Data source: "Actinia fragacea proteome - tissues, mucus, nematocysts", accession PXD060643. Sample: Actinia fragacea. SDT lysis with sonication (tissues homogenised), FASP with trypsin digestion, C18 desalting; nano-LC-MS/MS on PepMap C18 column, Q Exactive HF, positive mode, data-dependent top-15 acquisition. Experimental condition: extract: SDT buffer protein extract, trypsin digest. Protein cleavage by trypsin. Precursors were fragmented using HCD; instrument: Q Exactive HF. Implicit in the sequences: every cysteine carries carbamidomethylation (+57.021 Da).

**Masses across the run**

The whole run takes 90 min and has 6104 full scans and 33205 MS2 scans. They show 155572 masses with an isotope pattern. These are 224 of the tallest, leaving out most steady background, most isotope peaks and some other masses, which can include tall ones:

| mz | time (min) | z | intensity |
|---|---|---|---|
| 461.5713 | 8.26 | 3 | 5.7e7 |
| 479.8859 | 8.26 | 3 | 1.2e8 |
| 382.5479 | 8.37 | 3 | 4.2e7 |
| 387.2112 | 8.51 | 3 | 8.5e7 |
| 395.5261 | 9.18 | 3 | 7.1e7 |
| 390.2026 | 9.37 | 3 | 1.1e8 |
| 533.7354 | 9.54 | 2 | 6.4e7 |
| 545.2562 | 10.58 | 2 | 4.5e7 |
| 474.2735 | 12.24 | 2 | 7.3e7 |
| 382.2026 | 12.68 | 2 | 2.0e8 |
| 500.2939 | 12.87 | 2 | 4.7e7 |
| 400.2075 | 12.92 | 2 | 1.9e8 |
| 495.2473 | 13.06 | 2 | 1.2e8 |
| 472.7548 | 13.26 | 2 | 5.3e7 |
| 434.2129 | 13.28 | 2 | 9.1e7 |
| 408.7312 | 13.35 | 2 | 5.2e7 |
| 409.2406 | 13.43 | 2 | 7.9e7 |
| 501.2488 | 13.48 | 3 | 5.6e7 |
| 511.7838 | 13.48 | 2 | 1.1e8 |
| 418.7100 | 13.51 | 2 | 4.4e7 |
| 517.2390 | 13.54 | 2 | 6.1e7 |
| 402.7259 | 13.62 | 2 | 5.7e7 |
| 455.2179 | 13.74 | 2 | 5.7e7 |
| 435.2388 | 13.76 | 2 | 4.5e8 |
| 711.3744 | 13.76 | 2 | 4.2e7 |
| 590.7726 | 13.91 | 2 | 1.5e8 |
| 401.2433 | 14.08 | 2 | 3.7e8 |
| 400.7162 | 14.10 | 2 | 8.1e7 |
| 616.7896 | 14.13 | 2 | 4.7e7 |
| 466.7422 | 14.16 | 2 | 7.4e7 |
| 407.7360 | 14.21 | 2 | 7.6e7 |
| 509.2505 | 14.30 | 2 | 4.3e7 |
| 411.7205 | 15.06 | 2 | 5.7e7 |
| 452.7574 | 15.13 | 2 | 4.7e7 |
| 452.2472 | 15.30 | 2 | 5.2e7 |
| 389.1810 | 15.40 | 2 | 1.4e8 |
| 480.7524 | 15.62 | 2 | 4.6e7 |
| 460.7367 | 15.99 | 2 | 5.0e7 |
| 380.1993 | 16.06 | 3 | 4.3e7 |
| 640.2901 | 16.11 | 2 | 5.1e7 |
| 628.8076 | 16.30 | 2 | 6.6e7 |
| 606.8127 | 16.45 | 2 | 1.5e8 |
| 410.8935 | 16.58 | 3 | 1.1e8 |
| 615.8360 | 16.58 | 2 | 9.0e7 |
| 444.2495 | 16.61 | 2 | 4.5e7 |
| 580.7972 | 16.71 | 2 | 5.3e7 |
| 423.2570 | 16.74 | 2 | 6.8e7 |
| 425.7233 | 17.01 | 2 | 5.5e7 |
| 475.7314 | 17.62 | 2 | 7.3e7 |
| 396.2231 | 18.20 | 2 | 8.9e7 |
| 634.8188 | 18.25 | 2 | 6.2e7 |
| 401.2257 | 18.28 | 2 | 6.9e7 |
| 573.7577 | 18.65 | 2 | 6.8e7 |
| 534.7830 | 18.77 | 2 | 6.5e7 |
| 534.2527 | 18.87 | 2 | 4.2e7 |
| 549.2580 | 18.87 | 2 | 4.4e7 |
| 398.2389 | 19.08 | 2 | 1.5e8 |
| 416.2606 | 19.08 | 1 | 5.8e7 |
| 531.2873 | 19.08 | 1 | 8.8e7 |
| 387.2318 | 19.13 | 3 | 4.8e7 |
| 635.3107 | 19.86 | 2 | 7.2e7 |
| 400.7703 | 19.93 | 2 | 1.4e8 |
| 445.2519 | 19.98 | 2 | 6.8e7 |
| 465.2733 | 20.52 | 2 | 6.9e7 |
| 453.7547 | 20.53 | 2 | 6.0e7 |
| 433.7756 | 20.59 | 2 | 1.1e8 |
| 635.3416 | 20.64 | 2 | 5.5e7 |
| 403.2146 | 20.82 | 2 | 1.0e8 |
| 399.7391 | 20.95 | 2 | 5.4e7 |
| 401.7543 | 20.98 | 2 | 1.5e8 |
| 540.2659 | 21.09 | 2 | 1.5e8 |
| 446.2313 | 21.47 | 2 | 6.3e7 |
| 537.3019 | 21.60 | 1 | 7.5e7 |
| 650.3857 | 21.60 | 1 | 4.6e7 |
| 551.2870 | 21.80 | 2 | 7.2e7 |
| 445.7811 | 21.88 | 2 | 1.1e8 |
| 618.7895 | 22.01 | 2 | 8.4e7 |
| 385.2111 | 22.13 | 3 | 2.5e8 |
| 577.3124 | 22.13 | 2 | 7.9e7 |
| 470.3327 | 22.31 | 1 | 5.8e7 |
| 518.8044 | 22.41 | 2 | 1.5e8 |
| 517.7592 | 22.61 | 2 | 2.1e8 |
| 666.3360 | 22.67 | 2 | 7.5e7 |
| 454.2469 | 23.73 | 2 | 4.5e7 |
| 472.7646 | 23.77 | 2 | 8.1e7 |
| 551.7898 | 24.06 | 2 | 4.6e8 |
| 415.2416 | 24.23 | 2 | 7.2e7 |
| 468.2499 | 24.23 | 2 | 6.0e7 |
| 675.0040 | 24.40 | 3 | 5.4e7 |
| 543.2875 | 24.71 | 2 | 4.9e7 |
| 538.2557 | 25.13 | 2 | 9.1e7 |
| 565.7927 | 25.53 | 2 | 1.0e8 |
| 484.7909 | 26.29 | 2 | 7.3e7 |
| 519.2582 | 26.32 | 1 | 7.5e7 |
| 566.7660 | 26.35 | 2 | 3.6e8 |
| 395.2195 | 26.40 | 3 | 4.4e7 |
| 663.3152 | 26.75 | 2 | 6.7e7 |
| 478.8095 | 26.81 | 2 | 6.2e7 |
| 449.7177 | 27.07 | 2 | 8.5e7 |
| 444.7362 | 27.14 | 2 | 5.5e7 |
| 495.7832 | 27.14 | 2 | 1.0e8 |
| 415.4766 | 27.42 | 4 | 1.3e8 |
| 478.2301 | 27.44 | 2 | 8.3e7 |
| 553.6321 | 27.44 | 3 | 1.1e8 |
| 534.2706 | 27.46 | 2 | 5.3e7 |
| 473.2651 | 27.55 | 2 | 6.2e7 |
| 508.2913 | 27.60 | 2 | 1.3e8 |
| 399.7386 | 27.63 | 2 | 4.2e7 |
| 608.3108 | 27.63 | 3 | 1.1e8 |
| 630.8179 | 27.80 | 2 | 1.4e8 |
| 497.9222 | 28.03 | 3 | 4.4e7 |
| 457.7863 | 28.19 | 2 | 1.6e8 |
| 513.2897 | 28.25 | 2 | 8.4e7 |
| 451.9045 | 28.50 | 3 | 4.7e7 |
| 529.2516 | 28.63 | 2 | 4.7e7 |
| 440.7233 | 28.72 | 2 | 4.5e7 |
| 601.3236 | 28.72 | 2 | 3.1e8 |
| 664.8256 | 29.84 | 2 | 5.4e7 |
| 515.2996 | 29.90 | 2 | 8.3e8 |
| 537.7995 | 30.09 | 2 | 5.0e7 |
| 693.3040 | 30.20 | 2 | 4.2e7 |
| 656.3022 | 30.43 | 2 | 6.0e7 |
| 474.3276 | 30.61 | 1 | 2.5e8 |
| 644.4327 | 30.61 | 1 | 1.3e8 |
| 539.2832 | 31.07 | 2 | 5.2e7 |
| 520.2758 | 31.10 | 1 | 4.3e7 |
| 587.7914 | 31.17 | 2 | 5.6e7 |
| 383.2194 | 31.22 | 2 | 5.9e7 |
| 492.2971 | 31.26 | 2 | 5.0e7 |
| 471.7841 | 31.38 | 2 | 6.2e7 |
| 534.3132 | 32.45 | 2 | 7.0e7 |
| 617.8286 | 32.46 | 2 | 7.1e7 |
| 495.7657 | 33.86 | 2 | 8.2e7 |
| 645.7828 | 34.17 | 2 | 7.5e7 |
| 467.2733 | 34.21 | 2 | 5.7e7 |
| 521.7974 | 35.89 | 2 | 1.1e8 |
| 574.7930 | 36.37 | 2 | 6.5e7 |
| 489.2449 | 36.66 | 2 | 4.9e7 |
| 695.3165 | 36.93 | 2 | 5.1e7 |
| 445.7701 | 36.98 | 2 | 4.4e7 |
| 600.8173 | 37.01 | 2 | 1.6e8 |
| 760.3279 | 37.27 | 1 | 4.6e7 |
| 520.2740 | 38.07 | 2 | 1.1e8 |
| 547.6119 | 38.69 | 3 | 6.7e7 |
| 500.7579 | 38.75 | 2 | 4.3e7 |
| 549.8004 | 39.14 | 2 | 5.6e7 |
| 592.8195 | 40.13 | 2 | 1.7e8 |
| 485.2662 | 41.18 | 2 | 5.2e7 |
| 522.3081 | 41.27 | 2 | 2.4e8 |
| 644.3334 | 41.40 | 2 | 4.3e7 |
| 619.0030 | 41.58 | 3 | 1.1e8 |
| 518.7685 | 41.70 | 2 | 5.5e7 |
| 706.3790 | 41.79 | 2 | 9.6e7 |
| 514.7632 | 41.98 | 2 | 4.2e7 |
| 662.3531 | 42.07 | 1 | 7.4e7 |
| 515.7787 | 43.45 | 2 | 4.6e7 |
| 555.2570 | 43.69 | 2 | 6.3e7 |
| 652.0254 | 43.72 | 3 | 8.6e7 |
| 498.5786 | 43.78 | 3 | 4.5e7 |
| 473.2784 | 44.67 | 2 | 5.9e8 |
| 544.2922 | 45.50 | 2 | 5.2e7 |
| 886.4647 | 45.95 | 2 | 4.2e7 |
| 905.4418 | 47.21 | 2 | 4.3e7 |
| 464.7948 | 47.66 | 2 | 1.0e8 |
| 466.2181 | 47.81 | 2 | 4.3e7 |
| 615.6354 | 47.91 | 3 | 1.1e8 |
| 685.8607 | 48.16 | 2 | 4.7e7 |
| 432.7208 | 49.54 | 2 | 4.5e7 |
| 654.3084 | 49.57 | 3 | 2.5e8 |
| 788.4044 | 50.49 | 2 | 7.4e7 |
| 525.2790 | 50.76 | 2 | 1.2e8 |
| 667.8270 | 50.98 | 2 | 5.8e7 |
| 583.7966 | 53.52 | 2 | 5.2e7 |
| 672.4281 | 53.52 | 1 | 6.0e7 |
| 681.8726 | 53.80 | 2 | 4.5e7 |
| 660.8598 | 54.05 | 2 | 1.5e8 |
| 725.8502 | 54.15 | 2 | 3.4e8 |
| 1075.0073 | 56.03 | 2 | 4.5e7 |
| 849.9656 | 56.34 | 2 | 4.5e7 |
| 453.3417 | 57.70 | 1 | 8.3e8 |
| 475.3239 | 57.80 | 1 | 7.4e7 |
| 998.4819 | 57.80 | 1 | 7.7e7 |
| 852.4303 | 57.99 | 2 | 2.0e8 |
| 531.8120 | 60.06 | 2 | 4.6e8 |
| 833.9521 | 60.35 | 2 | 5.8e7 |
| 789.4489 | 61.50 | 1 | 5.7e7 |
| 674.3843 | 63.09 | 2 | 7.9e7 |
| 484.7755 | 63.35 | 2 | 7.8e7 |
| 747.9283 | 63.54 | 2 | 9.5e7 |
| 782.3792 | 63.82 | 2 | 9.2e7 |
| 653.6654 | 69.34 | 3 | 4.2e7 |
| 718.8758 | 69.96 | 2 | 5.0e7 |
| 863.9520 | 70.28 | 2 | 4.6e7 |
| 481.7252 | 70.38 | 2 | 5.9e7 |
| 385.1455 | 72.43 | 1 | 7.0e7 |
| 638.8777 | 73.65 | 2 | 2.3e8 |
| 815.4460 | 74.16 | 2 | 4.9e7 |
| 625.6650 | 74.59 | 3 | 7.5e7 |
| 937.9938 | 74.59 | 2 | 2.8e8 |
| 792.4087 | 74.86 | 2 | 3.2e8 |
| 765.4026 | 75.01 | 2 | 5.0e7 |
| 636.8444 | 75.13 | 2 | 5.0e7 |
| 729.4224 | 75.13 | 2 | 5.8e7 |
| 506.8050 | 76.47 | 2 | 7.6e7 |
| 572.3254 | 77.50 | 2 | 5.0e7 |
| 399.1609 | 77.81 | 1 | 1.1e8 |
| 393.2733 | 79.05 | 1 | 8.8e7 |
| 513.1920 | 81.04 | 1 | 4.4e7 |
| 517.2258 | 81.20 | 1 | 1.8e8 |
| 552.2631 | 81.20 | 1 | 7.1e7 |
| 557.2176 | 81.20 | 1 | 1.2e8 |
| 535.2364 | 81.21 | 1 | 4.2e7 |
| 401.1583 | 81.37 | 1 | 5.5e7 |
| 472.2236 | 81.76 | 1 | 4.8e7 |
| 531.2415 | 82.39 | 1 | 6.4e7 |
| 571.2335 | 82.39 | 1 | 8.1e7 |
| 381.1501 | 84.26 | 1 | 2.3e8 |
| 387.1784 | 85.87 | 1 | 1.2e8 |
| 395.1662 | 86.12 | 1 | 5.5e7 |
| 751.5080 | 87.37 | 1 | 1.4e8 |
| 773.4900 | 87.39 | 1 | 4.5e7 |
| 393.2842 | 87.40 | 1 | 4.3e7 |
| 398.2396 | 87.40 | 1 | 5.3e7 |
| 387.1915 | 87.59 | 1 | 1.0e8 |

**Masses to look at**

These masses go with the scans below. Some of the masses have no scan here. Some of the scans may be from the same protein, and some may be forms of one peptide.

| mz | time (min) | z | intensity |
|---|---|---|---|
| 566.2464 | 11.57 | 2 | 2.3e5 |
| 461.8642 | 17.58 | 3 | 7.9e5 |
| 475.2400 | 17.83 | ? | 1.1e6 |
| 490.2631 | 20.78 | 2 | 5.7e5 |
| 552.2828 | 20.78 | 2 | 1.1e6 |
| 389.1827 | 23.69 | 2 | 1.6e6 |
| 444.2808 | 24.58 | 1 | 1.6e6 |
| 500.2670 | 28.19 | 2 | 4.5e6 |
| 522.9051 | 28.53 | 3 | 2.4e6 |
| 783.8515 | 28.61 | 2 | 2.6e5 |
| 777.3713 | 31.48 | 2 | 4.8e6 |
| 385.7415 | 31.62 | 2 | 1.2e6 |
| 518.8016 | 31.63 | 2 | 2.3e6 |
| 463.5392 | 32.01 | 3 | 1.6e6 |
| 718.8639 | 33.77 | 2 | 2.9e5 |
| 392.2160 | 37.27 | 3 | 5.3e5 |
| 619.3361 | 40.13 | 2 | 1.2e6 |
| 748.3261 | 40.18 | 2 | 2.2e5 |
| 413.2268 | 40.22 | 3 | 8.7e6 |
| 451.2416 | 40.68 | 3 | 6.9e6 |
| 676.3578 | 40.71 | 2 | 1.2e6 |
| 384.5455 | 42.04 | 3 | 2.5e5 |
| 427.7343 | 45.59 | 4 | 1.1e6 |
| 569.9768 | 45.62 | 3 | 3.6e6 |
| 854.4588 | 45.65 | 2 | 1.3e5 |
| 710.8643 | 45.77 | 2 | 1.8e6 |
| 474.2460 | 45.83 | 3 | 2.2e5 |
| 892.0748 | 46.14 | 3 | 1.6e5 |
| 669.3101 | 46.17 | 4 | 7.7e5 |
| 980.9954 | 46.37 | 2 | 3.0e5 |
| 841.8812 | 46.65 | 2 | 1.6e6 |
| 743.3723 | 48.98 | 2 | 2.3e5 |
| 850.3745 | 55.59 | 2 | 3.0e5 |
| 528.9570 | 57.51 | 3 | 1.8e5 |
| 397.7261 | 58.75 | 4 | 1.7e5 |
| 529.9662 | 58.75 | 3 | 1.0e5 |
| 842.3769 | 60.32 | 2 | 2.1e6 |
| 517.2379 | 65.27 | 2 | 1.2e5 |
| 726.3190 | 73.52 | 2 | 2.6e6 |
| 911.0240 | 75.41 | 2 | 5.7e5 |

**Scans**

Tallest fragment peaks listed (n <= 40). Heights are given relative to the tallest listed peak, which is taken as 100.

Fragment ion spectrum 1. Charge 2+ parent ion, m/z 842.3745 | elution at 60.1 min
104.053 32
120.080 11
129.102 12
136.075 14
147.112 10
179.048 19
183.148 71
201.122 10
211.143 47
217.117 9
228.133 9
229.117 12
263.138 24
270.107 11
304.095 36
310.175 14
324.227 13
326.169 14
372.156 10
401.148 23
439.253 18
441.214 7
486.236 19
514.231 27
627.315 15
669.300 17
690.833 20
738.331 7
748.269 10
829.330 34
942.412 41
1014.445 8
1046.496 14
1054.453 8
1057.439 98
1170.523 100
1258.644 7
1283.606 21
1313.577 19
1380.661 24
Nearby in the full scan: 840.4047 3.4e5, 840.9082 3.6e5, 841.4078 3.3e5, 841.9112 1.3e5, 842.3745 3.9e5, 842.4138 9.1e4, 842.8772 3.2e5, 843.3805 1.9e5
Ions assigned:
147.112 y1 +K
310.175 y2 +Y
441.214 y3 +M
669.300 y5 +NN
829.330 y6 +C
942.412 y7 +L
1057.439 y8 +D
1170.523 y9 +I
1283.606 y10 +I
1380.661 y11 +P
690.833 y11²⁺
304.095 b3 +MGD
401.148 b4 +P
514.231 b5 +I
627.315 b6 +I
129.102 y1-H2O
486.236 a5
183.148 int. PI-CO
201.122 int. ID-CO
211.143 int. PI
229.117 int. ID
270.107 int. GDP
324.227 int. PII
326.169 int. DPI
439.253 int. DPII
104.053 imm(M)
136.075 imm(Y)
Sequences that fit:
#1 MGDPIIDLCNNMYK | very high

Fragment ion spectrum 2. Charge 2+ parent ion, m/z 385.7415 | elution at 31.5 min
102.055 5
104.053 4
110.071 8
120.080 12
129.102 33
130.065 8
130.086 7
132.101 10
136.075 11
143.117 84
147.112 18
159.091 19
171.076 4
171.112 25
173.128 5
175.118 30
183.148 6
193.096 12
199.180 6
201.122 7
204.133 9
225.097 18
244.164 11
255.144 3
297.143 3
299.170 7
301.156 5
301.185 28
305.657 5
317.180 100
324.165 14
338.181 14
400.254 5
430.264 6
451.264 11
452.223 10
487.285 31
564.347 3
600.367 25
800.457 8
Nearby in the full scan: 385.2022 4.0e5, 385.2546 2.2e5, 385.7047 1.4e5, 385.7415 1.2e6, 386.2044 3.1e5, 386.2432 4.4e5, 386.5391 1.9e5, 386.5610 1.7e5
Ions assigned:
147.112 y1 +K
204.133 y2 +G
301.185 y3 +P
400.254 y4 +V
600.367 y6 +SL
171.112 b2 +GL
129.102 y1-H2O
130.086 y1-NH3
143.117 a2
Sequences that fit:
#1 GLSLVPGK | high

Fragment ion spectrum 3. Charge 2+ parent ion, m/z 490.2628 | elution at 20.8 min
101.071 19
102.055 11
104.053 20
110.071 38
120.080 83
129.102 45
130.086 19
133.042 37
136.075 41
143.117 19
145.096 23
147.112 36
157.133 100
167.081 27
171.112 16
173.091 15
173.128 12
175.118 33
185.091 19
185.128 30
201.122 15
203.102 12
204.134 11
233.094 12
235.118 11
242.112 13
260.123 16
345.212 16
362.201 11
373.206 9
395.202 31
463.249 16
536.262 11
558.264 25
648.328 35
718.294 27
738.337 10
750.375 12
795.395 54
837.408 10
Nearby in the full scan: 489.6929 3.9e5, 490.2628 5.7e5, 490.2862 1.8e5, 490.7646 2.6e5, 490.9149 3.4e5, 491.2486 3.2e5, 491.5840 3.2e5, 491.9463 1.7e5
Ions assigned:
147.112 y1 +K
204.134 y2 +G
362.201 y4 +GT
463.249 y5 +T
648.328 y7 +GQ
795.395 y8 +F
185.128 b2 +AI
129.102 y1-H2O
130.086 y1-NH3
157.133 a2
242.112 int. TGT-H2O
260.123 int. TGT
101.071 imm(Q)
120.080 imm(F)
Sequences that fit:
#1 AIFGQTGTGK | very high

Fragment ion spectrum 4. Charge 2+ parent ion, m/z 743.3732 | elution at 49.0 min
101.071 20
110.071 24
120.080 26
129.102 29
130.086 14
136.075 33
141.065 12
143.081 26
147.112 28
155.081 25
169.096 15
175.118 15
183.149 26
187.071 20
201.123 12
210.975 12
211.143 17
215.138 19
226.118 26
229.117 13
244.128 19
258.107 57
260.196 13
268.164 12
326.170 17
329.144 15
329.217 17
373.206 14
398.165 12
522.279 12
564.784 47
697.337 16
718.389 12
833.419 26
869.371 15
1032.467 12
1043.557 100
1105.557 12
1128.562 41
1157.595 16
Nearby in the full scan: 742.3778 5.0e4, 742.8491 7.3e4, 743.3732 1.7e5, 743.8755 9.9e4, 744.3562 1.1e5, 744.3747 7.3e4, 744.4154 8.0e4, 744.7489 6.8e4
Ions assigned:
147.112 y1 +K
718.389 y6
833.419 y7 +D
1043.557 y9 +PI
522.279 y9²⁺
1157.595 y10 +N
143.081 b2 +AA
258.107 b3 +D
329.144 b4 +A
129.102 y1-H2O
130.086 y1-NH3
329.217 y3-H2O
326.170 int. PID
398.165 int. DANP
697.337 int. PIDIEE
Sequences that fit:
#1 AADANPIDIEELSK | very high

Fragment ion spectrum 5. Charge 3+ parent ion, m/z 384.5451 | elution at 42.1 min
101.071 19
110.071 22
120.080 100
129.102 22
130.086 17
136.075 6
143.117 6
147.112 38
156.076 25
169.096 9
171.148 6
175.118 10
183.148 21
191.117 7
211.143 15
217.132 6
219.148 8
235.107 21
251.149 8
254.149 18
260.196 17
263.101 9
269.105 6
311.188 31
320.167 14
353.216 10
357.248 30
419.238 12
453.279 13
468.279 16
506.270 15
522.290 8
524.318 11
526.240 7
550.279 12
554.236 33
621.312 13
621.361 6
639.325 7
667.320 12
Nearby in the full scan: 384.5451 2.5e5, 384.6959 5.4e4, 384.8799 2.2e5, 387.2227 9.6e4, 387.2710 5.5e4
Ions assigned:
147.112 y1 +K
260.196 y2 +L
357.248 y3 +P
453.279 y8²⁺
554.236 b5
667.320 b6 +I
129.102 y1-H2O
130.086 y1-NH3
468.279 y4-NH3
269.105 b5-NH3²⁺
526.240 a5
639.325 a6
101.071 imm(Q)
110.071 imm(H)
Sequences that fit:
#1 N(+0.98)MHLGIQPLK | very high

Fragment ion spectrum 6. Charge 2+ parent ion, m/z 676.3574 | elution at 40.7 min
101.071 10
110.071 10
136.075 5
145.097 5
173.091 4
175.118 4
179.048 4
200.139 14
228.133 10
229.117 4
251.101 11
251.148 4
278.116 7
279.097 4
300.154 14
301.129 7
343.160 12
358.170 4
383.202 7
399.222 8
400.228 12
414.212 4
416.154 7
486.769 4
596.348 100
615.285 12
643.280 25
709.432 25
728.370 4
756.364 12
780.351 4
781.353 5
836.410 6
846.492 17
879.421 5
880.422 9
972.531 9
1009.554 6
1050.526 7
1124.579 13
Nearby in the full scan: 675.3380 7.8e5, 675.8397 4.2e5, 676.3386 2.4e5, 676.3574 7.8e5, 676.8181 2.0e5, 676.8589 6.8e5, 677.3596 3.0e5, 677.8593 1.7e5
Ions assigned:
175.118 y1 +R
400.228 y4 +PGA
596.348 y6 +PV
709.432 y7 +I
846.492 y8 +H
1009.554 y9 +Y
1124.579 y10 +D
228.133 b2 +NI
343.160 b3 +D
643.280 b5 +YH
756.364 b6 +I
383.202 y4-NH3
200.139 a2
615.285 a5
728.370 a6
229.117 int. ID
251.101 int. DY-CO
251.148 int. HI
279.097 int. DY
301.129 int. YH
414.212 int. YHI
416.154 int. DYH
110.071 imm(H)
136.075 imm(Y)
Sequences that fit:
#1 NIDYHIPVPGAR | very high

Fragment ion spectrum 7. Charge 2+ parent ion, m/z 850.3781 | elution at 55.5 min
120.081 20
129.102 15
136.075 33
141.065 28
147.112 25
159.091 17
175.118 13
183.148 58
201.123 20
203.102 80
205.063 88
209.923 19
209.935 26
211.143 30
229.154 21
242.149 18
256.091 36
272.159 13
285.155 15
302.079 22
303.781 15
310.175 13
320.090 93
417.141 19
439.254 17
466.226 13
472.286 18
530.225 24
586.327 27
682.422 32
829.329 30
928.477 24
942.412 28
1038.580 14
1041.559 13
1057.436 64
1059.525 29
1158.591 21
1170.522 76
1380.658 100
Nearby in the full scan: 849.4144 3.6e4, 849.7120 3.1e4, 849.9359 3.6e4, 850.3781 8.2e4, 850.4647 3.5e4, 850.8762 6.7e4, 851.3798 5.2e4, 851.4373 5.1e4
Relative to scan 1, the neutral mass is about 16.01 Da heavier. The peaks in common include that scan's y1, y2, y6, y7, y8, y9 and y11. Moved by the same mass: that scan's b5 to 530.225.
Ions assigned:
147.112 y1 +K
310.175 y2 +Y
829.329 y6
942.412 y7 +L
1057.436 y8 +D
1170.522 y9 +I
1380.658 y11 +PI
205.063 b2 +M(+15.99)G
320.090 b3 +D
417.141 b4 +P
530.225 b5 +I
129.102 y1-H2O
141.065 b2-CH4SO
256.091 b3-CH4SO
302.079 b3-H2O
466.226 b5-CH4SO
183.148 int. PI-CO
211.143 int. PI
439.254 int. DPII
136.075 imm(Y)
Sequences that fit:
#1 M(+15.99)GDPIIDLCNNMYK | very high

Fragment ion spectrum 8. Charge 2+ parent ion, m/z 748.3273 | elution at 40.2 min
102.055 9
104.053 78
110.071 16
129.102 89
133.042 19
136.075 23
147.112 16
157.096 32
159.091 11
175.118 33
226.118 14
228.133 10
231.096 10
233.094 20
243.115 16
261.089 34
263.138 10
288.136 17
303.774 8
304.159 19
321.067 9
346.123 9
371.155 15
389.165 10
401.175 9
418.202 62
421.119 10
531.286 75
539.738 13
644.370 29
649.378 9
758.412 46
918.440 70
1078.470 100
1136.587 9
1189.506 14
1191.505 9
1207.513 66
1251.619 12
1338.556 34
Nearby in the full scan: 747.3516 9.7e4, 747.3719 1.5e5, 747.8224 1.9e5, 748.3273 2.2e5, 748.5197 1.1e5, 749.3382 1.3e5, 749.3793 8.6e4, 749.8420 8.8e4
Ions assigned:
175.118 y1 +R
304.159 y2 +E
418.202 y3 +N
531.286 y4 +L
644.370 y5 +L
758.412 y6 +N
918.440 y7 +C
1078.470 y8 +C
539.738 y8²⁺
1207.513 y9 +E
1338.556 y10 +M
157.096 b2 +GV
288.136 b3 +M
401.175 y3-NH3
1189.506 y9-H2O
129.102 a2
228.133 int. NL
233.094 int. ME-CO
261.089 int. ME
321.067 int. CC
421.119 int. MEC
102.055 imm(E)
104.053 imm(M)
133.042 imm(C(cam))
Sequences that fit:
#1 GVMECCNLLNER isolated at M+1 | very high

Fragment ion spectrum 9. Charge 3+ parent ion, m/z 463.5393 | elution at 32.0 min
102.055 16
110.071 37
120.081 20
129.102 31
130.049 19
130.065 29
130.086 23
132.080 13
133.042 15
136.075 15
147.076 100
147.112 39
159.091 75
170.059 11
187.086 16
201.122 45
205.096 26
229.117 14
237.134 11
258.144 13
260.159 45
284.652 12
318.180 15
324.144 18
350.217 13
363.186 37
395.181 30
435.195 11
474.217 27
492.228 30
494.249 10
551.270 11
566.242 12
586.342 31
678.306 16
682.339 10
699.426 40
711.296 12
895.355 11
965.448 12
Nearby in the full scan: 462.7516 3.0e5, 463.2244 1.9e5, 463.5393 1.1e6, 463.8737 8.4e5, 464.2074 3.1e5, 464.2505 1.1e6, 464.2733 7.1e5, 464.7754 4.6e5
Ions assigned:
147.112 y1 +K
363.186 y3 +SE
492.228 y4 +E
678.306 y5 +W
895.355 y7 +GC
566.242 y9²⁺ +HV
395.181 b3 +AWH
494.249 b4 +V
551.270 b5 +G
711.296 b6 +C
129.102 y1-H2O
130.086 y1-NH3
258.144 y2-H2O
474.217 y4-H2O
102.055 imm(E)
110.071 imm(H)
133.042 imm(C(cam))
159.091 imm(W)
Sequences that fit:
#1 AWHVGCWESEK | very high

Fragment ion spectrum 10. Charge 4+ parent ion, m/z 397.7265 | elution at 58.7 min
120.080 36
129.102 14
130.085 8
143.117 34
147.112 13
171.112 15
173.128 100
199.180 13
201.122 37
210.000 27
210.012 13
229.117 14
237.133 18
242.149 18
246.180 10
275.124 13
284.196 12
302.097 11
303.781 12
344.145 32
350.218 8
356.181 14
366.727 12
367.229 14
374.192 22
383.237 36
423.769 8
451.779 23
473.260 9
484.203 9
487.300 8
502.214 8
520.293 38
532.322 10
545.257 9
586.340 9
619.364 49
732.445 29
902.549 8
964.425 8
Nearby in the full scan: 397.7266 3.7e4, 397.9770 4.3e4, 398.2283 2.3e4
Ions assigned:
147.112 y1 +K
246.180 y2 +V
383.237 y3 +H
520.293 y4 +H
619.364 y5 +V
732.445 y6 +I
366.727 y6²⁺
902.549 y8 +GL
451.779 y8²⁺
487.300 y9²⁺ +A
201.122 b2 +SI
129.102 y1-H2O
130.085 y1-NH3
173.128 a2
143.117 int. GL-CO
171.112 int. GL
229.117 int. LD
237.133 int. VH
242.149 int. AGL
275.124 int. HH
284.196 int. GLI
302.097 int. DDA
344.145 int. LDD
350.218 int. IVH
374.192 int. VHH
473.260 int. VHHV
Sequences that fit:
#1 SILDDAAGLIVHHVK | very high

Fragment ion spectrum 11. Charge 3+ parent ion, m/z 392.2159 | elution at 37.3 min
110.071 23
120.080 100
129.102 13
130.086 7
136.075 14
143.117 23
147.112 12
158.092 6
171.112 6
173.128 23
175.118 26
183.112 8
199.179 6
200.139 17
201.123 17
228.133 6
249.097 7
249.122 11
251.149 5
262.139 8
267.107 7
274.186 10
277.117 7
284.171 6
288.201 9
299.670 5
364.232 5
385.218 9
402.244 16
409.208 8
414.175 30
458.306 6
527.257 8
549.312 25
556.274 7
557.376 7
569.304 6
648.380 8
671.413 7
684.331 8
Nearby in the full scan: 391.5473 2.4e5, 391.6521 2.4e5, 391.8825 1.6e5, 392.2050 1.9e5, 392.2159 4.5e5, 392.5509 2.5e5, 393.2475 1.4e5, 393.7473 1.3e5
Ions assigned:
175.118 y1 +R
274.186 y2 +V
402.244 y3 +Q
549.312 y4 +F
648.380 y5 +V
277.117 b2 +FE
414.175 b3 +H
527.257 b4 +I
158.092 y1-NH3
385.218 y3-NH3
249.122 a2
200.139 int. QV-CO
228.133 int. QV
249.097 int. EH-H2O
251.149 int. HI
267.107 int. EH
110.071 imm(H)
120.080 imm(F)
Sequences that fit:
#1 FEHIVFQVR | very high

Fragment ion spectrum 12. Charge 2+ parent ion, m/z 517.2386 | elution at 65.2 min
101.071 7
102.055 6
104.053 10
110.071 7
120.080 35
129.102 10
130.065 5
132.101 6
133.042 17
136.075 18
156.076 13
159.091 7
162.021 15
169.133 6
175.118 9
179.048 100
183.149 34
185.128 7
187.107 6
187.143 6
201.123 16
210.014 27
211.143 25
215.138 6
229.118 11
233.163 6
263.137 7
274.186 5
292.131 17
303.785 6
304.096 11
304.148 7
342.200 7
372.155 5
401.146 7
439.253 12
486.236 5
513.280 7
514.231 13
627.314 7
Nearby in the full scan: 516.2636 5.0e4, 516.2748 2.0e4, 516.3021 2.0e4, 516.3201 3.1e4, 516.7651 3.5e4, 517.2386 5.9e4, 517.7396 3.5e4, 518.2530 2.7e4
Against scan 1, the neutral mass is about 650.27 Da lighter. Shared peaks include that scan's b3, b4, b5 and b6.
Ions assigned:
179.048 y1 +C
292.131 y2 +L
304.096 b3 +MGD
401.146 b4 +P
514.231 b5 +I
627.314 b6 +I
486.236 a5
342.200 int. IID
439.253 int. DPII
104.053 imm(M)
133.042 imm(C(cam))
Sequences that fit:
#1 MGDPIIDLC | very high

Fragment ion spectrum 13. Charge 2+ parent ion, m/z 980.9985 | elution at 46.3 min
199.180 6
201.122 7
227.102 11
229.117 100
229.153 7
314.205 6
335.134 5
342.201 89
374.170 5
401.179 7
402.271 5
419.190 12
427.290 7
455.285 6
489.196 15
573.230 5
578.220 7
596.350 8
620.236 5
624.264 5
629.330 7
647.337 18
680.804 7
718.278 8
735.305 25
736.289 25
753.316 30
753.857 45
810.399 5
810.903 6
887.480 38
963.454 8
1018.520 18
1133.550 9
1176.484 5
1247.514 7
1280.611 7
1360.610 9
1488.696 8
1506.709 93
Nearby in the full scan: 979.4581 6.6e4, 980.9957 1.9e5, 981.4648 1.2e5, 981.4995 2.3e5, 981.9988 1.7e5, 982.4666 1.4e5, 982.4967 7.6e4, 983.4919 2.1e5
Ions assigned:
402.271 y4
596.350 y6 +GH
887.480 y9 +PGH
1018.520 y10 +M
1133.550 y11 +D
1280.611 y12 +F
1506.709 y14 +PE
753.857 y14²⁺
810.399 y15²⁺ +I
229.117 b2 +VE
342.201 b3 +I
455.285 b4 +I
1488.696 y14-H2O
201.122 a2
314.205 a3
427.290 a4
227.102 int. PE
374.170 int. PEF
489.196 int. PEFD
620.236 int. PEFDM
810.903 y15²⁺ M+1
Sequences that fit:
#1 VEIIPEFDMPGHGHAAIK | very high

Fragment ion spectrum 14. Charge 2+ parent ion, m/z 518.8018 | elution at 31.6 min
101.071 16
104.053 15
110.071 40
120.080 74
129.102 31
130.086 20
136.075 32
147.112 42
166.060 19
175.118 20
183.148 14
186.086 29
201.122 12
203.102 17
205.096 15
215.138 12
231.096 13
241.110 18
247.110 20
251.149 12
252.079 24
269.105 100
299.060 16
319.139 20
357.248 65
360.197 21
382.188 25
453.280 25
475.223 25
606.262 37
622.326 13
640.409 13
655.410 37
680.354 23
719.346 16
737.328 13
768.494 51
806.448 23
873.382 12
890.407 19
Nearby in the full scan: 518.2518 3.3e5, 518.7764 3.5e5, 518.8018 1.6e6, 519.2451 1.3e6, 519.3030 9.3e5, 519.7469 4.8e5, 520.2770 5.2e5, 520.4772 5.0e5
Against scan 5, this peptide measures about 115.02 Da lighter. The peaks in common include that scan's y1, y3 and y8²⁺.
Ions assigned:
147.112 y1 +K
357.248 y3 +PL
655.410 y6 +GIQ
768.494 y7 +L
453.280 y8²⁺ +H
269.105 b2 +MH
382.188 b3 +L
680.354 b6 +GIQ
129.102 y1-H2O
130.086 y1-NH3
241.110 a2
251.149 int. HL
101.071 imm(Q)
104.053 imm(M)
110.071 imm(H)
Sequences that fit:
#1 MHLGIQPLK | very high

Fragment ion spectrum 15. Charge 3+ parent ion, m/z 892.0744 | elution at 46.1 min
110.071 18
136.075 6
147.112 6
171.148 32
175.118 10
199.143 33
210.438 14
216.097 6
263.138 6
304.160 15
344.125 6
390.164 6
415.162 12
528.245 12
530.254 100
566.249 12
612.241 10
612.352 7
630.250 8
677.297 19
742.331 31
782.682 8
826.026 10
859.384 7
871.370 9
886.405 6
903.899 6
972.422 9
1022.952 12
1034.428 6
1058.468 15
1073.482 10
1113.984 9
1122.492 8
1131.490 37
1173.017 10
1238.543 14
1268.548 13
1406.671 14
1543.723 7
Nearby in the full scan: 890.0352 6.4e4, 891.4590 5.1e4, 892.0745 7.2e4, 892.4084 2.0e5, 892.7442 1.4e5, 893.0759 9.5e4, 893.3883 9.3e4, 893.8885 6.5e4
Ions assigned:
175.118 y1 +R
304.160 y2 +E
530.254 y4 +PE
742.331 y6 +PD
871.370 y7 +E
1034.428 y8 +Y
1131.490 y9 +P
566.249 y9²⁺
1268.548 y10 +H
903.899 y14²⁺
972.422 y15²⁺ +H
1022.952 y16²⁺ +T
1058.468 y17²⁺ +A
1122.492 y18²⁺ +Q
1173.017 y19²⁺ +T
1238.543 y20²⁺ +M
826.026 y20³⁺
199.143 b2 +VV
1406.671 b12
1543.723 b13 +H
1113.984 y18-NH3²⁺
171.148 a2
886.405 parent-NH3³⁺
390.164 int. PYE
110.071 imm(H)
136.075 imm(Y)
Sequences that fit:
#1 VVMTQATHLYFDHPYEPDPEER | very high

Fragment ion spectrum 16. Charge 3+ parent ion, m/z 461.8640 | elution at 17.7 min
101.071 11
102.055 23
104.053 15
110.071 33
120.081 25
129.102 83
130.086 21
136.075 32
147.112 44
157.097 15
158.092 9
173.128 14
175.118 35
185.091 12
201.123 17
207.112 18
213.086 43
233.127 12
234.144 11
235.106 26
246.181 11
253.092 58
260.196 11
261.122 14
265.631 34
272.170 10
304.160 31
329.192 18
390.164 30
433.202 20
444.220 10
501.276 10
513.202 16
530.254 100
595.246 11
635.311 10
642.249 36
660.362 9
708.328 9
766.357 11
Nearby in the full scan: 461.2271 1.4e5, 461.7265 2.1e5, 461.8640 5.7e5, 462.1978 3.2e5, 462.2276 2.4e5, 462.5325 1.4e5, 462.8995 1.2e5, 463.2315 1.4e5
Compared with scan 15, this peptide measures about 1290.63 Da lighter. The peaks in common include that scan's y1, y2 and y4. Shifted by that mass: scan 15's b13 to 253.092 (b2 here).
Ions assigned:
175.118 y1 +R
304.160 y2 +E
433.202 y3 +E
530.254 y4 +P
265.631 y4²⁺
253.092 b2 +DH
513.202 b4 +PY
642.249 b5 +E
158.092 y1-NH3
185.091 int. PD-CO
213.086 int. PD
233.127 int. PY-CO
261.122 int. PY
390.164 int. PYE
102.055 imm(E)
110.071 imm(H)
136.075 imm(Y)
Sequences that fit:
#1 DHPYEPDPEER | very high

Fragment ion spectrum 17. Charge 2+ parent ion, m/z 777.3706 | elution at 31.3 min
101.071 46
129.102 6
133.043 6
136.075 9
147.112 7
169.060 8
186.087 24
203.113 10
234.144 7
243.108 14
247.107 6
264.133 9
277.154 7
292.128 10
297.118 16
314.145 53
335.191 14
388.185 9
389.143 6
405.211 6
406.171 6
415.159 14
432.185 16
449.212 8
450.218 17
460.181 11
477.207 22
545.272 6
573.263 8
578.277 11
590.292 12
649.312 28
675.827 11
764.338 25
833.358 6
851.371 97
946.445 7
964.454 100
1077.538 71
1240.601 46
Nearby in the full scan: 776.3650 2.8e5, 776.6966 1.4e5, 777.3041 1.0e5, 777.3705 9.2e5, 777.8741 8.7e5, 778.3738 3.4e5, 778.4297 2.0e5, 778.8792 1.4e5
Ions assigned:
147.112 y1 +K
234.144 y2 +S
335.191 y3 +T
450.218 y4 +D
578.277 y5 +Q
649.312 y6 +A
764.338 y7 +D
851.371 y8 +S
964.454 y9 +L
1077.538 y10 +L
1240.601 y11 +Y
186.087 b2 +AN
314.145 b3 +Q
477.207 b4 +Y
590.292 b5 +L
129.102 y1-H2O
833.358 y8-H2O
946.445 y9-H2O
675.827 y12-H2O²⁺
169.060 b2-NH3
297.118 b3-NH3
460.181 b4-NH3
573.263 b5-NH3
449.212 a4
243.108 int. NQ
264.133 int. QY-CO
277.154 int. YL
292.128 int. QY
405.211 int. QYL
406.171 int. NQY
101.071 imm(Q)
136.075 imm(Y)
Sequences that fit:
#1 ANQYLLSDAQDTSK | very high

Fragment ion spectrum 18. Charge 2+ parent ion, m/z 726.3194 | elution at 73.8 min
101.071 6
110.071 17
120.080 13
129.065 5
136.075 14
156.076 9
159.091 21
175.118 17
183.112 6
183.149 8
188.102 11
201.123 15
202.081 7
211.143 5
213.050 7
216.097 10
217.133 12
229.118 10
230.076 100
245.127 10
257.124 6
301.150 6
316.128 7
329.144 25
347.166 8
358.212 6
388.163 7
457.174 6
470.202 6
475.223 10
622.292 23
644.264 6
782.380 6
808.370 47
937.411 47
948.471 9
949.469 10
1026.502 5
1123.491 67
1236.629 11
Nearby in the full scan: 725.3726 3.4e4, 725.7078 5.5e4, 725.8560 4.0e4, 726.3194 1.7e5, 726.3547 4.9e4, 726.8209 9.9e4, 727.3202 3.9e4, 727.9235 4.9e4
Ions assigned:
175.118 y1 +R
347.166 y3 +GD
475.223 y4 +Q
622.292 y5 +F
808.370 y6 +W
937.411 y7 +E
1123.491 y8 +W
230.076 b2 +DN
329.144 b3 +V
644.264 b5 +WE
213.050 b2-NH3
202.081 a2
301.150 a3
316.128 int. WE
101.071 imm(Q)
120.080 imm(F)
159.091 imm(W)
Sequences that fit:
#1 DNVWEWFQGDR | very high

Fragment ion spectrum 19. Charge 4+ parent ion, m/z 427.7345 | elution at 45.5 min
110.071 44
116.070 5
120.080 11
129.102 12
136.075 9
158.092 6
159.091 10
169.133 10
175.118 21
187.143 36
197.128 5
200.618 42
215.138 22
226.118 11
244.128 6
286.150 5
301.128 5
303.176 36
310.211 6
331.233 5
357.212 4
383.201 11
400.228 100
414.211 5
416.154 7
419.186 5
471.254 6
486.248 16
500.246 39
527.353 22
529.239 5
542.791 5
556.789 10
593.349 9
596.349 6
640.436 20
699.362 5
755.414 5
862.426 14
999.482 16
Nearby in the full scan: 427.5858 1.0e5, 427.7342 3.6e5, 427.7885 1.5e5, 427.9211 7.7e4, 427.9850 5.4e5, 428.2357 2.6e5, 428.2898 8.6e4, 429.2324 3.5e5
Against scan 6, the neutral mass is about 356.21 Da heavier. Recurring here: that scan's y1, y4 and y6. Moved by the same mass: scan 6's b3 to 699.362 (b6 here), b5 to 999.482 (b8 here).
Ions assigned:
175.118 y1 +R
303.176 y3 +GA
400.228 y4 +P
200.618 y4²⁺
596.349 y6 +PV
244.128 b2 +DK
357.212 b3 +L
471.254 b4 +N
699.362 b6 +ID
862.426 b7 +Y
999.482 b8 +H
500.246 b8²⁺
556.789 b9²⁺ +I
158.092 y1-NH3
286.150 y3-NH3
383.201 y4-NH3
226.118 b2-H2O
169.133 int. PV-CO
197.128 int. PV
301.128 int. YH
310.211 int. IPV
414.211 int. YHI
416.154 int. DYH
529.239 int. IDYH
110.071 imm(H)
136.075 imm(Y)
Sequences that fit:
#1 DKLNIDYHIPVPGAR | very high

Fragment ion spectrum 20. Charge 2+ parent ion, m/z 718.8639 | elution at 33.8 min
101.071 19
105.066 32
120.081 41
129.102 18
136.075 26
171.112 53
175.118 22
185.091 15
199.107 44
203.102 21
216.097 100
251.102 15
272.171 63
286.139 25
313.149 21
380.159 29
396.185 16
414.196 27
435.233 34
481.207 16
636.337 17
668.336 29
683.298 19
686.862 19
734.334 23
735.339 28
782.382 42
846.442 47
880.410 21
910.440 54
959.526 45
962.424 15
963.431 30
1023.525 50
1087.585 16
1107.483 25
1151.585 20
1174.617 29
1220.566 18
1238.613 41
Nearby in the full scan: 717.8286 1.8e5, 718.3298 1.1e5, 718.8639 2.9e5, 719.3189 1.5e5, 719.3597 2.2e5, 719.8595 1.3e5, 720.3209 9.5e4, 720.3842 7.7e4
Ions assigned:
175.118 y1 +R
272.171 y2 +P
435.233 y3 +Y
782.382 y6 +SM(+15.99)I
910.440 y7 +Q
1023.525 y8 +L
1151.585 y9 +Q
1238.613 y10 +S
668.336 y11²⁺ +P
199.107 b2 +TP
286.139 b3 +S
414.196 b4 +Q
846.442 y7-CH4SO
959.526 y8-CH4SO
1087.585 y9-CH4SO
1174.617 y10-CH4SO
636.337 y11-CH4SO²⁺
396.185 b4-H2O
171.112 a2
686.862 parent-CH4SO²⁺
185.091 int. PS
216.097 int. SQ
313.149 int. PSQ
101.071 imm(Q)
136.075 imm(Y)
Sequences that fit:
#1 TPSQLQSM(+15.99)IYPR | very high

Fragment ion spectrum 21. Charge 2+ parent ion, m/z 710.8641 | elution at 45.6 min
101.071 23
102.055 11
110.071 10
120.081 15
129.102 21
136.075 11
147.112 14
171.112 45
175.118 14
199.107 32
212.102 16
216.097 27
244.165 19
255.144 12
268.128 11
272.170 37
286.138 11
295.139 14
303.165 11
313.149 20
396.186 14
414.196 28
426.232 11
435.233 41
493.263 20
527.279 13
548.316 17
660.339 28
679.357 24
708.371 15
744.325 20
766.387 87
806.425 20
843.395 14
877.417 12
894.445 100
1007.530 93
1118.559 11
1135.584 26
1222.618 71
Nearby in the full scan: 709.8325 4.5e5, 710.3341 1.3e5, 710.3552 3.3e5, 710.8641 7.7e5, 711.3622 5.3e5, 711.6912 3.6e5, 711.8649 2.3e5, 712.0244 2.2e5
Compared with scan 20, this peptide measures about 16.00 Da lighter. Recurring here: scan 20's b2, b3, b4, y1, y2 and y3. Moved by the same mass: that scan's y6 to 766.387, y7 to 894.445, y8 to 1007.530, y9 to 1135.584, y10 to 1222.618.
Ions assigned:
175.118 y1 +R
272.170 y2 +P
435.233 y3 +Y
548.316 y4 +I
679.357 y5 +M
766.387 y6 +S
894.445 y7 +Q
1007.530 y8 +L
1135.584 y9 +Q
1222.618 y10 +S
660.339 y11²⁺ +P
199.107 b2 +TP
286.138 b3 +S
414.196 b4 +Q
527.279 b5 +L
255.144 y2-NH3
877.417 y7-NH3
1118.559 y9-NH3
268.128 b3-H2O
396.186 b4-H2O
171.112 a2
216.097 int. SQ
295.139 int. PSQ-H2O
313.149 int. PSQ
426.232 int. PSQL
101.071 imm(Q)
136.075 imm(Y)
Sequences that fit:
#1 TPSQLQSMIYPR | very high

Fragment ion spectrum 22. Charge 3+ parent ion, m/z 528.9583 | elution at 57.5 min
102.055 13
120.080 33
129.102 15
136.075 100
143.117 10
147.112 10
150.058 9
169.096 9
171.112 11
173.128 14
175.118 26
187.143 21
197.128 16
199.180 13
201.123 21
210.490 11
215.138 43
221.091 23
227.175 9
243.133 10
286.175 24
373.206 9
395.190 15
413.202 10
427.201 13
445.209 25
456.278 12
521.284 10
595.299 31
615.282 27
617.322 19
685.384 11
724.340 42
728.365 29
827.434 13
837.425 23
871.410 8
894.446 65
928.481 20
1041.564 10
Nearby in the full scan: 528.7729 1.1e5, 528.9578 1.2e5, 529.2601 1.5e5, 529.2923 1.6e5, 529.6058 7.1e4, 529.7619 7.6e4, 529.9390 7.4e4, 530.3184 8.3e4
Ions assigned:
175.118 y1 +R
615.282 y5
728.365 y6 +I
827.434 y7 +V
928.481 y8 +T
1041.564 y9 +L
521.284 y9²⁺
413.202 b4-H2O
102.055 a1
Sequences that fit:
#1 ESITLLTVITHSDR | high

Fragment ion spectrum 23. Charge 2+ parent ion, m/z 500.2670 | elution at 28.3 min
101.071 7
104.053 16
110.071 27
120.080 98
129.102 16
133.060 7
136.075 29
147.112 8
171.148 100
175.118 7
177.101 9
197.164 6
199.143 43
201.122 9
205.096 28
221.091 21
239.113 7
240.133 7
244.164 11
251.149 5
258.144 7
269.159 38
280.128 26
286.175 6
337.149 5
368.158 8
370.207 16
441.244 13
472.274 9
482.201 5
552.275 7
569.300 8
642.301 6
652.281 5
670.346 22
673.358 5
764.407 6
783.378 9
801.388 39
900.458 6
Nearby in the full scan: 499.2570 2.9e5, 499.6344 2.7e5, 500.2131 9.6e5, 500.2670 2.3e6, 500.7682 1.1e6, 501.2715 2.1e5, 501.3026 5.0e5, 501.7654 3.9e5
Ions assigned:
269.159 y2 +HL
370.207 y3 +T
441.244 y4 +A
569.300 y5 +Q
670.346 y6 +T
801.388 y7 +M
900.458 y8 +V
199.143 b2 +VV
251.149 y2-H2O
552.275 y5-NH3
783.378 y7-H2O
171.148 a2
239.113 int. TH
101.071 imm(Q)
104.053 imm(M)
110.071 imm(H)
Sequences that fit:
#1 VVMTQATHL | very high

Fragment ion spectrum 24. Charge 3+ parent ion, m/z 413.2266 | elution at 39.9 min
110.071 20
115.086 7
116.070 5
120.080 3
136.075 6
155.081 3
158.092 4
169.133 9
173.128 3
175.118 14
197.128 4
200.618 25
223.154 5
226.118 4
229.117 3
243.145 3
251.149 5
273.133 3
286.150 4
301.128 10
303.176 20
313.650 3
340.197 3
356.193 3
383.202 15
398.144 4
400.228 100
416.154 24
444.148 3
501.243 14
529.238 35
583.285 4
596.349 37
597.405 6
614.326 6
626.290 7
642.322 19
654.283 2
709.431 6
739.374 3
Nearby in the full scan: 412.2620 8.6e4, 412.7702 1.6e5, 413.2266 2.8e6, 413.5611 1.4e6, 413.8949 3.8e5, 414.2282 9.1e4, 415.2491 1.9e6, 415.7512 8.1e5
Relative to scan 6, the neutral mass is about 114.04 Da lighter. Recurring here: scan 6's y1, y4, y6 and y7. Shifted by that mass: that scan's b3 to 229.117 (b2 here), b5 to 529.238 (b4 here), b6 to 642.322 (b5 here).
Ions assigned:
175.118 y1 +R
303.176 y3 +GA
400.228 y4 +P
200.618 y4²⁺
596.349 y6 +PV
709.431 y7 +I
229.117 b2 +ID
529.238 b4 +YH
642.322 b5 +I
739.374 b6 +P
158.092 y1-NH3
286.150 y3-NH3
383.202 y4-NH3
501.243 a4
614.326 a5
155.081 int. PG
169.133 int. PV-CO
197.128 int. PV
223.154 int. HI-CO
226.118 int. PGA
251.149 int. HI
273.133 int. YH-CO
301.128 int. YH
416.154 int. DYH
110.071 imm(H)
136.075 imm(Y)
Sequences that fit:
#1 IDYHIPVPGAR | very high

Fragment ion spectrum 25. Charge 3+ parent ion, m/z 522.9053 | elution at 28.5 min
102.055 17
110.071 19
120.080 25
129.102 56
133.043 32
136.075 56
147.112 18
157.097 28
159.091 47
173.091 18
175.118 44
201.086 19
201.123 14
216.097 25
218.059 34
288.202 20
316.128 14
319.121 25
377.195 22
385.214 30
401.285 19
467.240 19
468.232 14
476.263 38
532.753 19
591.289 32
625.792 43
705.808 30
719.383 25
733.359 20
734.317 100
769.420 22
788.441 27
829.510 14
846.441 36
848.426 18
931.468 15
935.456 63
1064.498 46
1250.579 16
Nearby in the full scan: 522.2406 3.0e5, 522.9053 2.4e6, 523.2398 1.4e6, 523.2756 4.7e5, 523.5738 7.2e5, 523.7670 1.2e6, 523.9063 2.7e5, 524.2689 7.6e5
Ions assigned:
175.118 y1 +R
377.195 y3 +AM
476.263 y4 +V
591.289 y5 +D
719.383 y6 +K
848.426 y7 +E
935.456 y8 +S
468.232 y8²⁺
1064.498 y9 +E
532.753 y9²⁺
1250.579 y10 +W
625.792 y10²⁺
705.808 y11²⁺ +C
734.317 y12²⁺ +G
157.097 b2 +VG
129.102 a2
218.059 int. GC
316.128 int. WE
102.055 imm(E)
133.043 imm(C(cam))
159.091 imm(W)
Sequences that fit:
#1 VGCWESEKDVAMR | very high

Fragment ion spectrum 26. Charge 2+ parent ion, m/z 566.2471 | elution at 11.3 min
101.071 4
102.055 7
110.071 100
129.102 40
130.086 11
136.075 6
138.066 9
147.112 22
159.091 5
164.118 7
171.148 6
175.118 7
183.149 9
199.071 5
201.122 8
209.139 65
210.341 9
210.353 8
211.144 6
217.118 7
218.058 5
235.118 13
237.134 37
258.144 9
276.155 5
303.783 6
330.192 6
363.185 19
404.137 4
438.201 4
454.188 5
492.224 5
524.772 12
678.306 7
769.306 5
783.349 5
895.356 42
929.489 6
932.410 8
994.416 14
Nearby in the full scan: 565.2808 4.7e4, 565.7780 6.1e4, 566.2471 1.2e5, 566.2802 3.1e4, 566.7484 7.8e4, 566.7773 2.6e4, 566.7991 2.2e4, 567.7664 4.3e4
Against scan 9, the neutral mass is about 257.12 Da lighter. The peaks in common include scan 9's y1, y3, y4, y5 and y7. Moved by the same mass: scan 9's b4 to 237.134 (b2 here), b6 to 454.188 (b4 here).
Ions assigned:
147.112 y1 +K
276.155 y2 +E
363.185 y3 +S
492.224 y4 +E
678.306 y5 +W
895.356 y7 +GC
994.416 y8 +V
237.134 b2 +HV
454.188 b4 +GC
769.306 b6 +WE
129.102 y1-H2O
130.086 y1-NH3
258.144 y2-H2O
209.139 a2
218.058 int. GC
404.137 int. GCW
102.055 imm(E)
110.071 imm(H)
159.091 imm(W)
Sequences that fit:
#1 HVGCWESEK | very high

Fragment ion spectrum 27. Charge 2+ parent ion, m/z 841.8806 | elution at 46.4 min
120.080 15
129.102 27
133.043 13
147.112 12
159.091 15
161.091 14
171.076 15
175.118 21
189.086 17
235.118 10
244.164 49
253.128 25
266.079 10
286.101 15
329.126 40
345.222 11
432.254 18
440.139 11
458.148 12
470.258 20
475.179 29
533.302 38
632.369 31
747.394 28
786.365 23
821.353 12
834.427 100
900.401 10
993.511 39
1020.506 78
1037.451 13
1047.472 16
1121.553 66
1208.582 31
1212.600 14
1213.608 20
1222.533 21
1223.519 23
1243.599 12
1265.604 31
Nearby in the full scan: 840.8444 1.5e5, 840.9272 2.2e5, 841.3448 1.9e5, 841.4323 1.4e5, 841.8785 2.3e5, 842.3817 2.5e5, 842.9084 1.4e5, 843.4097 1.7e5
Ions assigned:
175.118 y1 +R
345.222 y3 +GL
432.254 y4 +S
533.302 y5 +T
632.369 y6 +V
747.394 y7 +D
834.427 y8 +S
1020.506 y9 +W
1121.553 y10 +T
1208.582 y11 +S
1265.604 y12 +G
189.086 b2 +ST
475.179 b5 +DNG
171.076 b2-H2O
286.101 b3-H2O
458.148 b5-NH3
161.091 a2
159.091 imm(W)
Sequences that fit:
#1 STDNGSTWSDVTSGLR | very high

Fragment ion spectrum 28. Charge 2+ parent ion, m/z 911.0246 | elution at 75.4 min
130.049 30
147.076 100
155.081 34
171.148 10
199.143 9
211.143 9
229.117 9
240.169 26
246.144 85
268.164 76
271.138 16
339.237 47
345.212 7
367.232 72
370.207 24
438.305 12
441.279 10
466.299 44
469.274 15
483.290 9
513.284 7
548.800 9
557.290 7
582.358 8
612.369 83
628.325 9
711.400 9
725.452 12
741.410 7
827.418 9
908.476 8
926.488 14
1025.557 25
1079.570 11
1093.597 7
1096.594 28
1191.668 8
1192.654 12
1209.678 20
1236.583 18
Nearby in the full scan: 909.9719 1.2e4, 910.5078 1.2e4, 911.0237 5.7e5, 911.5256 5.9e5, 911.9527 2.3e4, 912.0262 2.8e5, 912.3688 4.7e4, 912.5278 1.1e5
Ions assigned:
147.076 y1 +Q
246.144 y2 +V
345.212 y3 +V
612.369 y6 +PGL
725.452 y7 +L
199.143 b2 +VV
370.207 b4 +NG
469.274 b5 +V
582.358 b6 +L
711.400 b7 +E
926.488 b9 +TN
1025.557 b10 +V
1096.594 b11 +A
1209.678 b12 +L
130.049 y1-NH3
229.117 y2-NH3
908.476 b9-H2O
1079.570 b11-NH3
1191.668 b12-H2O
1192.654 b12-NH3
171.148 a2
441.279 a5
155.081 int. PG
211.143 int. LP
268.164 int. LPG
271.138 int. VNG
367.232 int. PGLV
466.299 int. PGLVV
Sequences that fit:
#1 VVNGVLETNVALPGLVVQ | very high

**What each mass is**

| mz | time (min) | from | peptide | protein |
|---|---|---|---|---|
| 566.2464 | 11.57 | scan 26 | HVGCWESEK | beta-N-acetylhexosaminidase (A0A6P8IF06) |
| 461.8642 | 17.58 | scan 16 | DHPYEPDPEER | beta-N-acetylhexosaminidase (A0A6P8IF06) |
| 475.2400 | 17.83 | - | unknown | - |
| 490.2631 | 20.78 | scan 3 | AIFGQTGTGK | Uncharacterized protein LOC116304716 (A0A6P8ITL4) |
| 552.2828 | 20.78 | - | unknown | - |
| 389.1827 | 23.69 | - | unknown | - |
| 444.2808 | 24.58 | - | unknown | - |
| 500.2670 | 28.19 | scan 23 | VVMTQATHL | beta-N-acetylhexosaminidase (A0A6P8IF06) |
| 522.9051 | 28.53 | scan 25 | VGCWESEKDVAMR | beta-N-acetylhexosaminidase (A0A6P8IF06) |
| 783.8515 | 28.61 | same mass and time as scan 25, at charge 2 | VGCWESEKDVAMR | beta-N-acetylhexosaminidase (A0A6P8IF06) |
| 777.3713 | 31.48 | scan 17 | ANQYLLSDAQDTSK | beta-N-acetylhexosaminidase (A0A6P8IF06) |
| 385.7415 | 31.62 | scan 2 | GLSLVPGK | Indole-3-acetaldehyde oxidase-like (A0A6P8HK99) |
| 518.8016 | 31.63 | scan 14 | MHLGIQPLK | beta-N-acetylhexosaminidase (A0A6P8IF06) |
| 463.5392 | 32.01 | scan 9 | AWHVGCWESEK | beta-N-acetylhexosaminidase (A0A6P8IF06) |
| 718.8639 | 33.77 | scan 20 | TPSQLQSM(+15.99)IYPR | beta-N-acetylhexosaminidase (A0A6P8IF06) |
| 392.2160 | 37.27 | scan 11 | FEHIVFQVR | beta-N-acetylhexosaminidase (A0A6P8IF06) |
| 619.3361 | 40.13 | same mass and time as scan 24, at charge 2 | IDYHIPVPGAR | beta-N-acetylhexosaminidase (A0A6P8IF06) |
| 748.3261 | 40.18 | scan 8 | GVMECCNLLNER isolated at M+1 | Indole-3-acetaldehyde oxidase-like (A0A6P8HK99) |
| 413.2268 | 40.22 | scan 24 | IDYHIPVPGAR | beta-N-acetylhexosaminidase (A0A6P8IF06) |
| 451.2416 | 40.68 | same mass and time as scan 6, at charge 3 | NIDYHIPVPGAR | beta-N-acetylhexosaminidase (A0A6P8IF06) |
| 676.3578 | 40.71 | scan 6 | NIDYHIPVPGAR | beta-N-acetylhexosaminidase (A0A6P8IF06) |
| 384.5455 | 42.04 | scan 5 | N(+0.98)MHLGIQPLK | beta-N-acetylhexosaminidase (A0A6P8IF06) |
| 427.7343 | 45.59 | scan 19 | DKLNIDYHIPVPGAR | beta-N-acetylhexosaminidase (A0A6P8IF06) |
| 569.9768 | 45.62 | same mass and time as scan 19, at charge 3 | DKLNIDYHIPVPGAR | beta-N-acetylhexosaminidase (A0A6P8IF06) |
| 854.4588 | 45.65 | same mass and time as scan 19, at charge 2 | DKLNIDYHIPVPGAR | beta-N-acetylhexosaminidase (A0A6P8IF06) |
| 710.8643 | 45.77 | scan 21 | TPSQLQSMIYPR | beta-N-acetylhexosaminidase (A0A6P8IF06) |
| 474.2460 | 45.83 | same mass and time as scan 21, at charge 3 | TPSQLQSMIYPR | beta-N-acetylhexosaminidase (A0A6P8IF06) |
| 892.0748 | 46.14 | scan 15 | VVMTQATHLYFDHPYEPDPEER | beta-N-acetylhexosaminidase (A0A6P8IF06) |
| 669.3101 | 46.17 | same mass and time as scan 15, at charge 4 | VVMTQATHLYFDHPYEPDPEER | beta-N-acetylhexosaminidase (A0A6P8IF06) |
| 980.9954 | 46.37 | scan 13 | VEIIPEFDMPGHGHAAIK | beta-N-acetylhexosaminidase (A0A6P8IF06) |
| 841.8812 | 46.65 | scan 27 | STDNGSTWSDVTSGLR | beta-N-acetylhexosaminidase (A0A6P8IF06) |
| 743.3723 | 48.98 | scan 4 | AADANPIDIEELSK | Indole-3-acetaldehyde oxidase-like (A0A6P8HK99) |
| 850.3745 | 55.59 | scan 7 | M(+15.99)GDPIIDLCNNMYK | beta-N-acetylhexosaminidase (A0A6P8IF06) |
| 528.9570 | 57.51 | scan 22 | ESITLLTVITHSDR | Uncharacterized protein LOC116304716 (A0A6P8ITL4) |
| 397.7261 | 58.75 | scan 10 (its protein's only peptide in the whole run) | SILDDAAGLIVHHVK | Paired amphipathic helix protein Sin3b (A0A6P8GYU3) (rests on one peptide) |
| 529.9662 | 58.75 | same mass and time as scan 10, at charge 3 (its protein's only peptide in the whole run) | SILDDAAGLIVHHVK | Paired amphipathic helix protein Sin3b (A0A6P8GYU3) (rests on one peptide) |
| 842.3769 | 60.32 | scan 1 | MGDPIIDLCNNMYK | beta-N-acetylhexosaminidase (A0A6P8IF06) |
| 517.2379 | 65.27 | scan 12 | MGDPIIDLC | beta-N-acetylhexosaminidase (A0A6P8IF06) |
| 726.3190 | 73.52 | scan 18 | DNVWEWFQGDR | beta-N-acetylhexosaminidase (A0A6P8IF06) |
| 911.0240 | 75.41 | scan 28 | VVNGVLETNVALPGLVVQ | beta-N-acetylhexosaminidase (A0A6P8IF06) |

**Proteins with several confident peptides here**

- Scans 1, 5, 6, 7, 9, 11, 12, 13, 14, 15, 16, 17, 18, 19, 20, 21, 23, 24, 25, 26, 27 and 28: 20 peptides of beta-N-acetylhexosaminidase (LOC116300351, A0A6P8IF06, Actinia tenebrosa). These scans cover residues 440-457, 475-488, 511-529, 619-629, 640-661, 692-705, 731-742, 750-765, 789-821 and 823-838 of its 1791 residues.
- Scans 2, 4 and 8: 3 peptides of Indole-3-acetaldehyde oxidase-like (LOC116293509, A0A6P8HK99, Actinia tenebrosa). These scans cover residues 195-208, 985-992 and 1032-1043 of its 1249 residues.
- Scans 3 and 22: 2 peptides of Uncharacterized protein LOC116304716 (LOC116304716, A0A6P8ITL4, Actinia tenebrosa). These scans cover residues 48-57 and 199-212 of its 323 residues.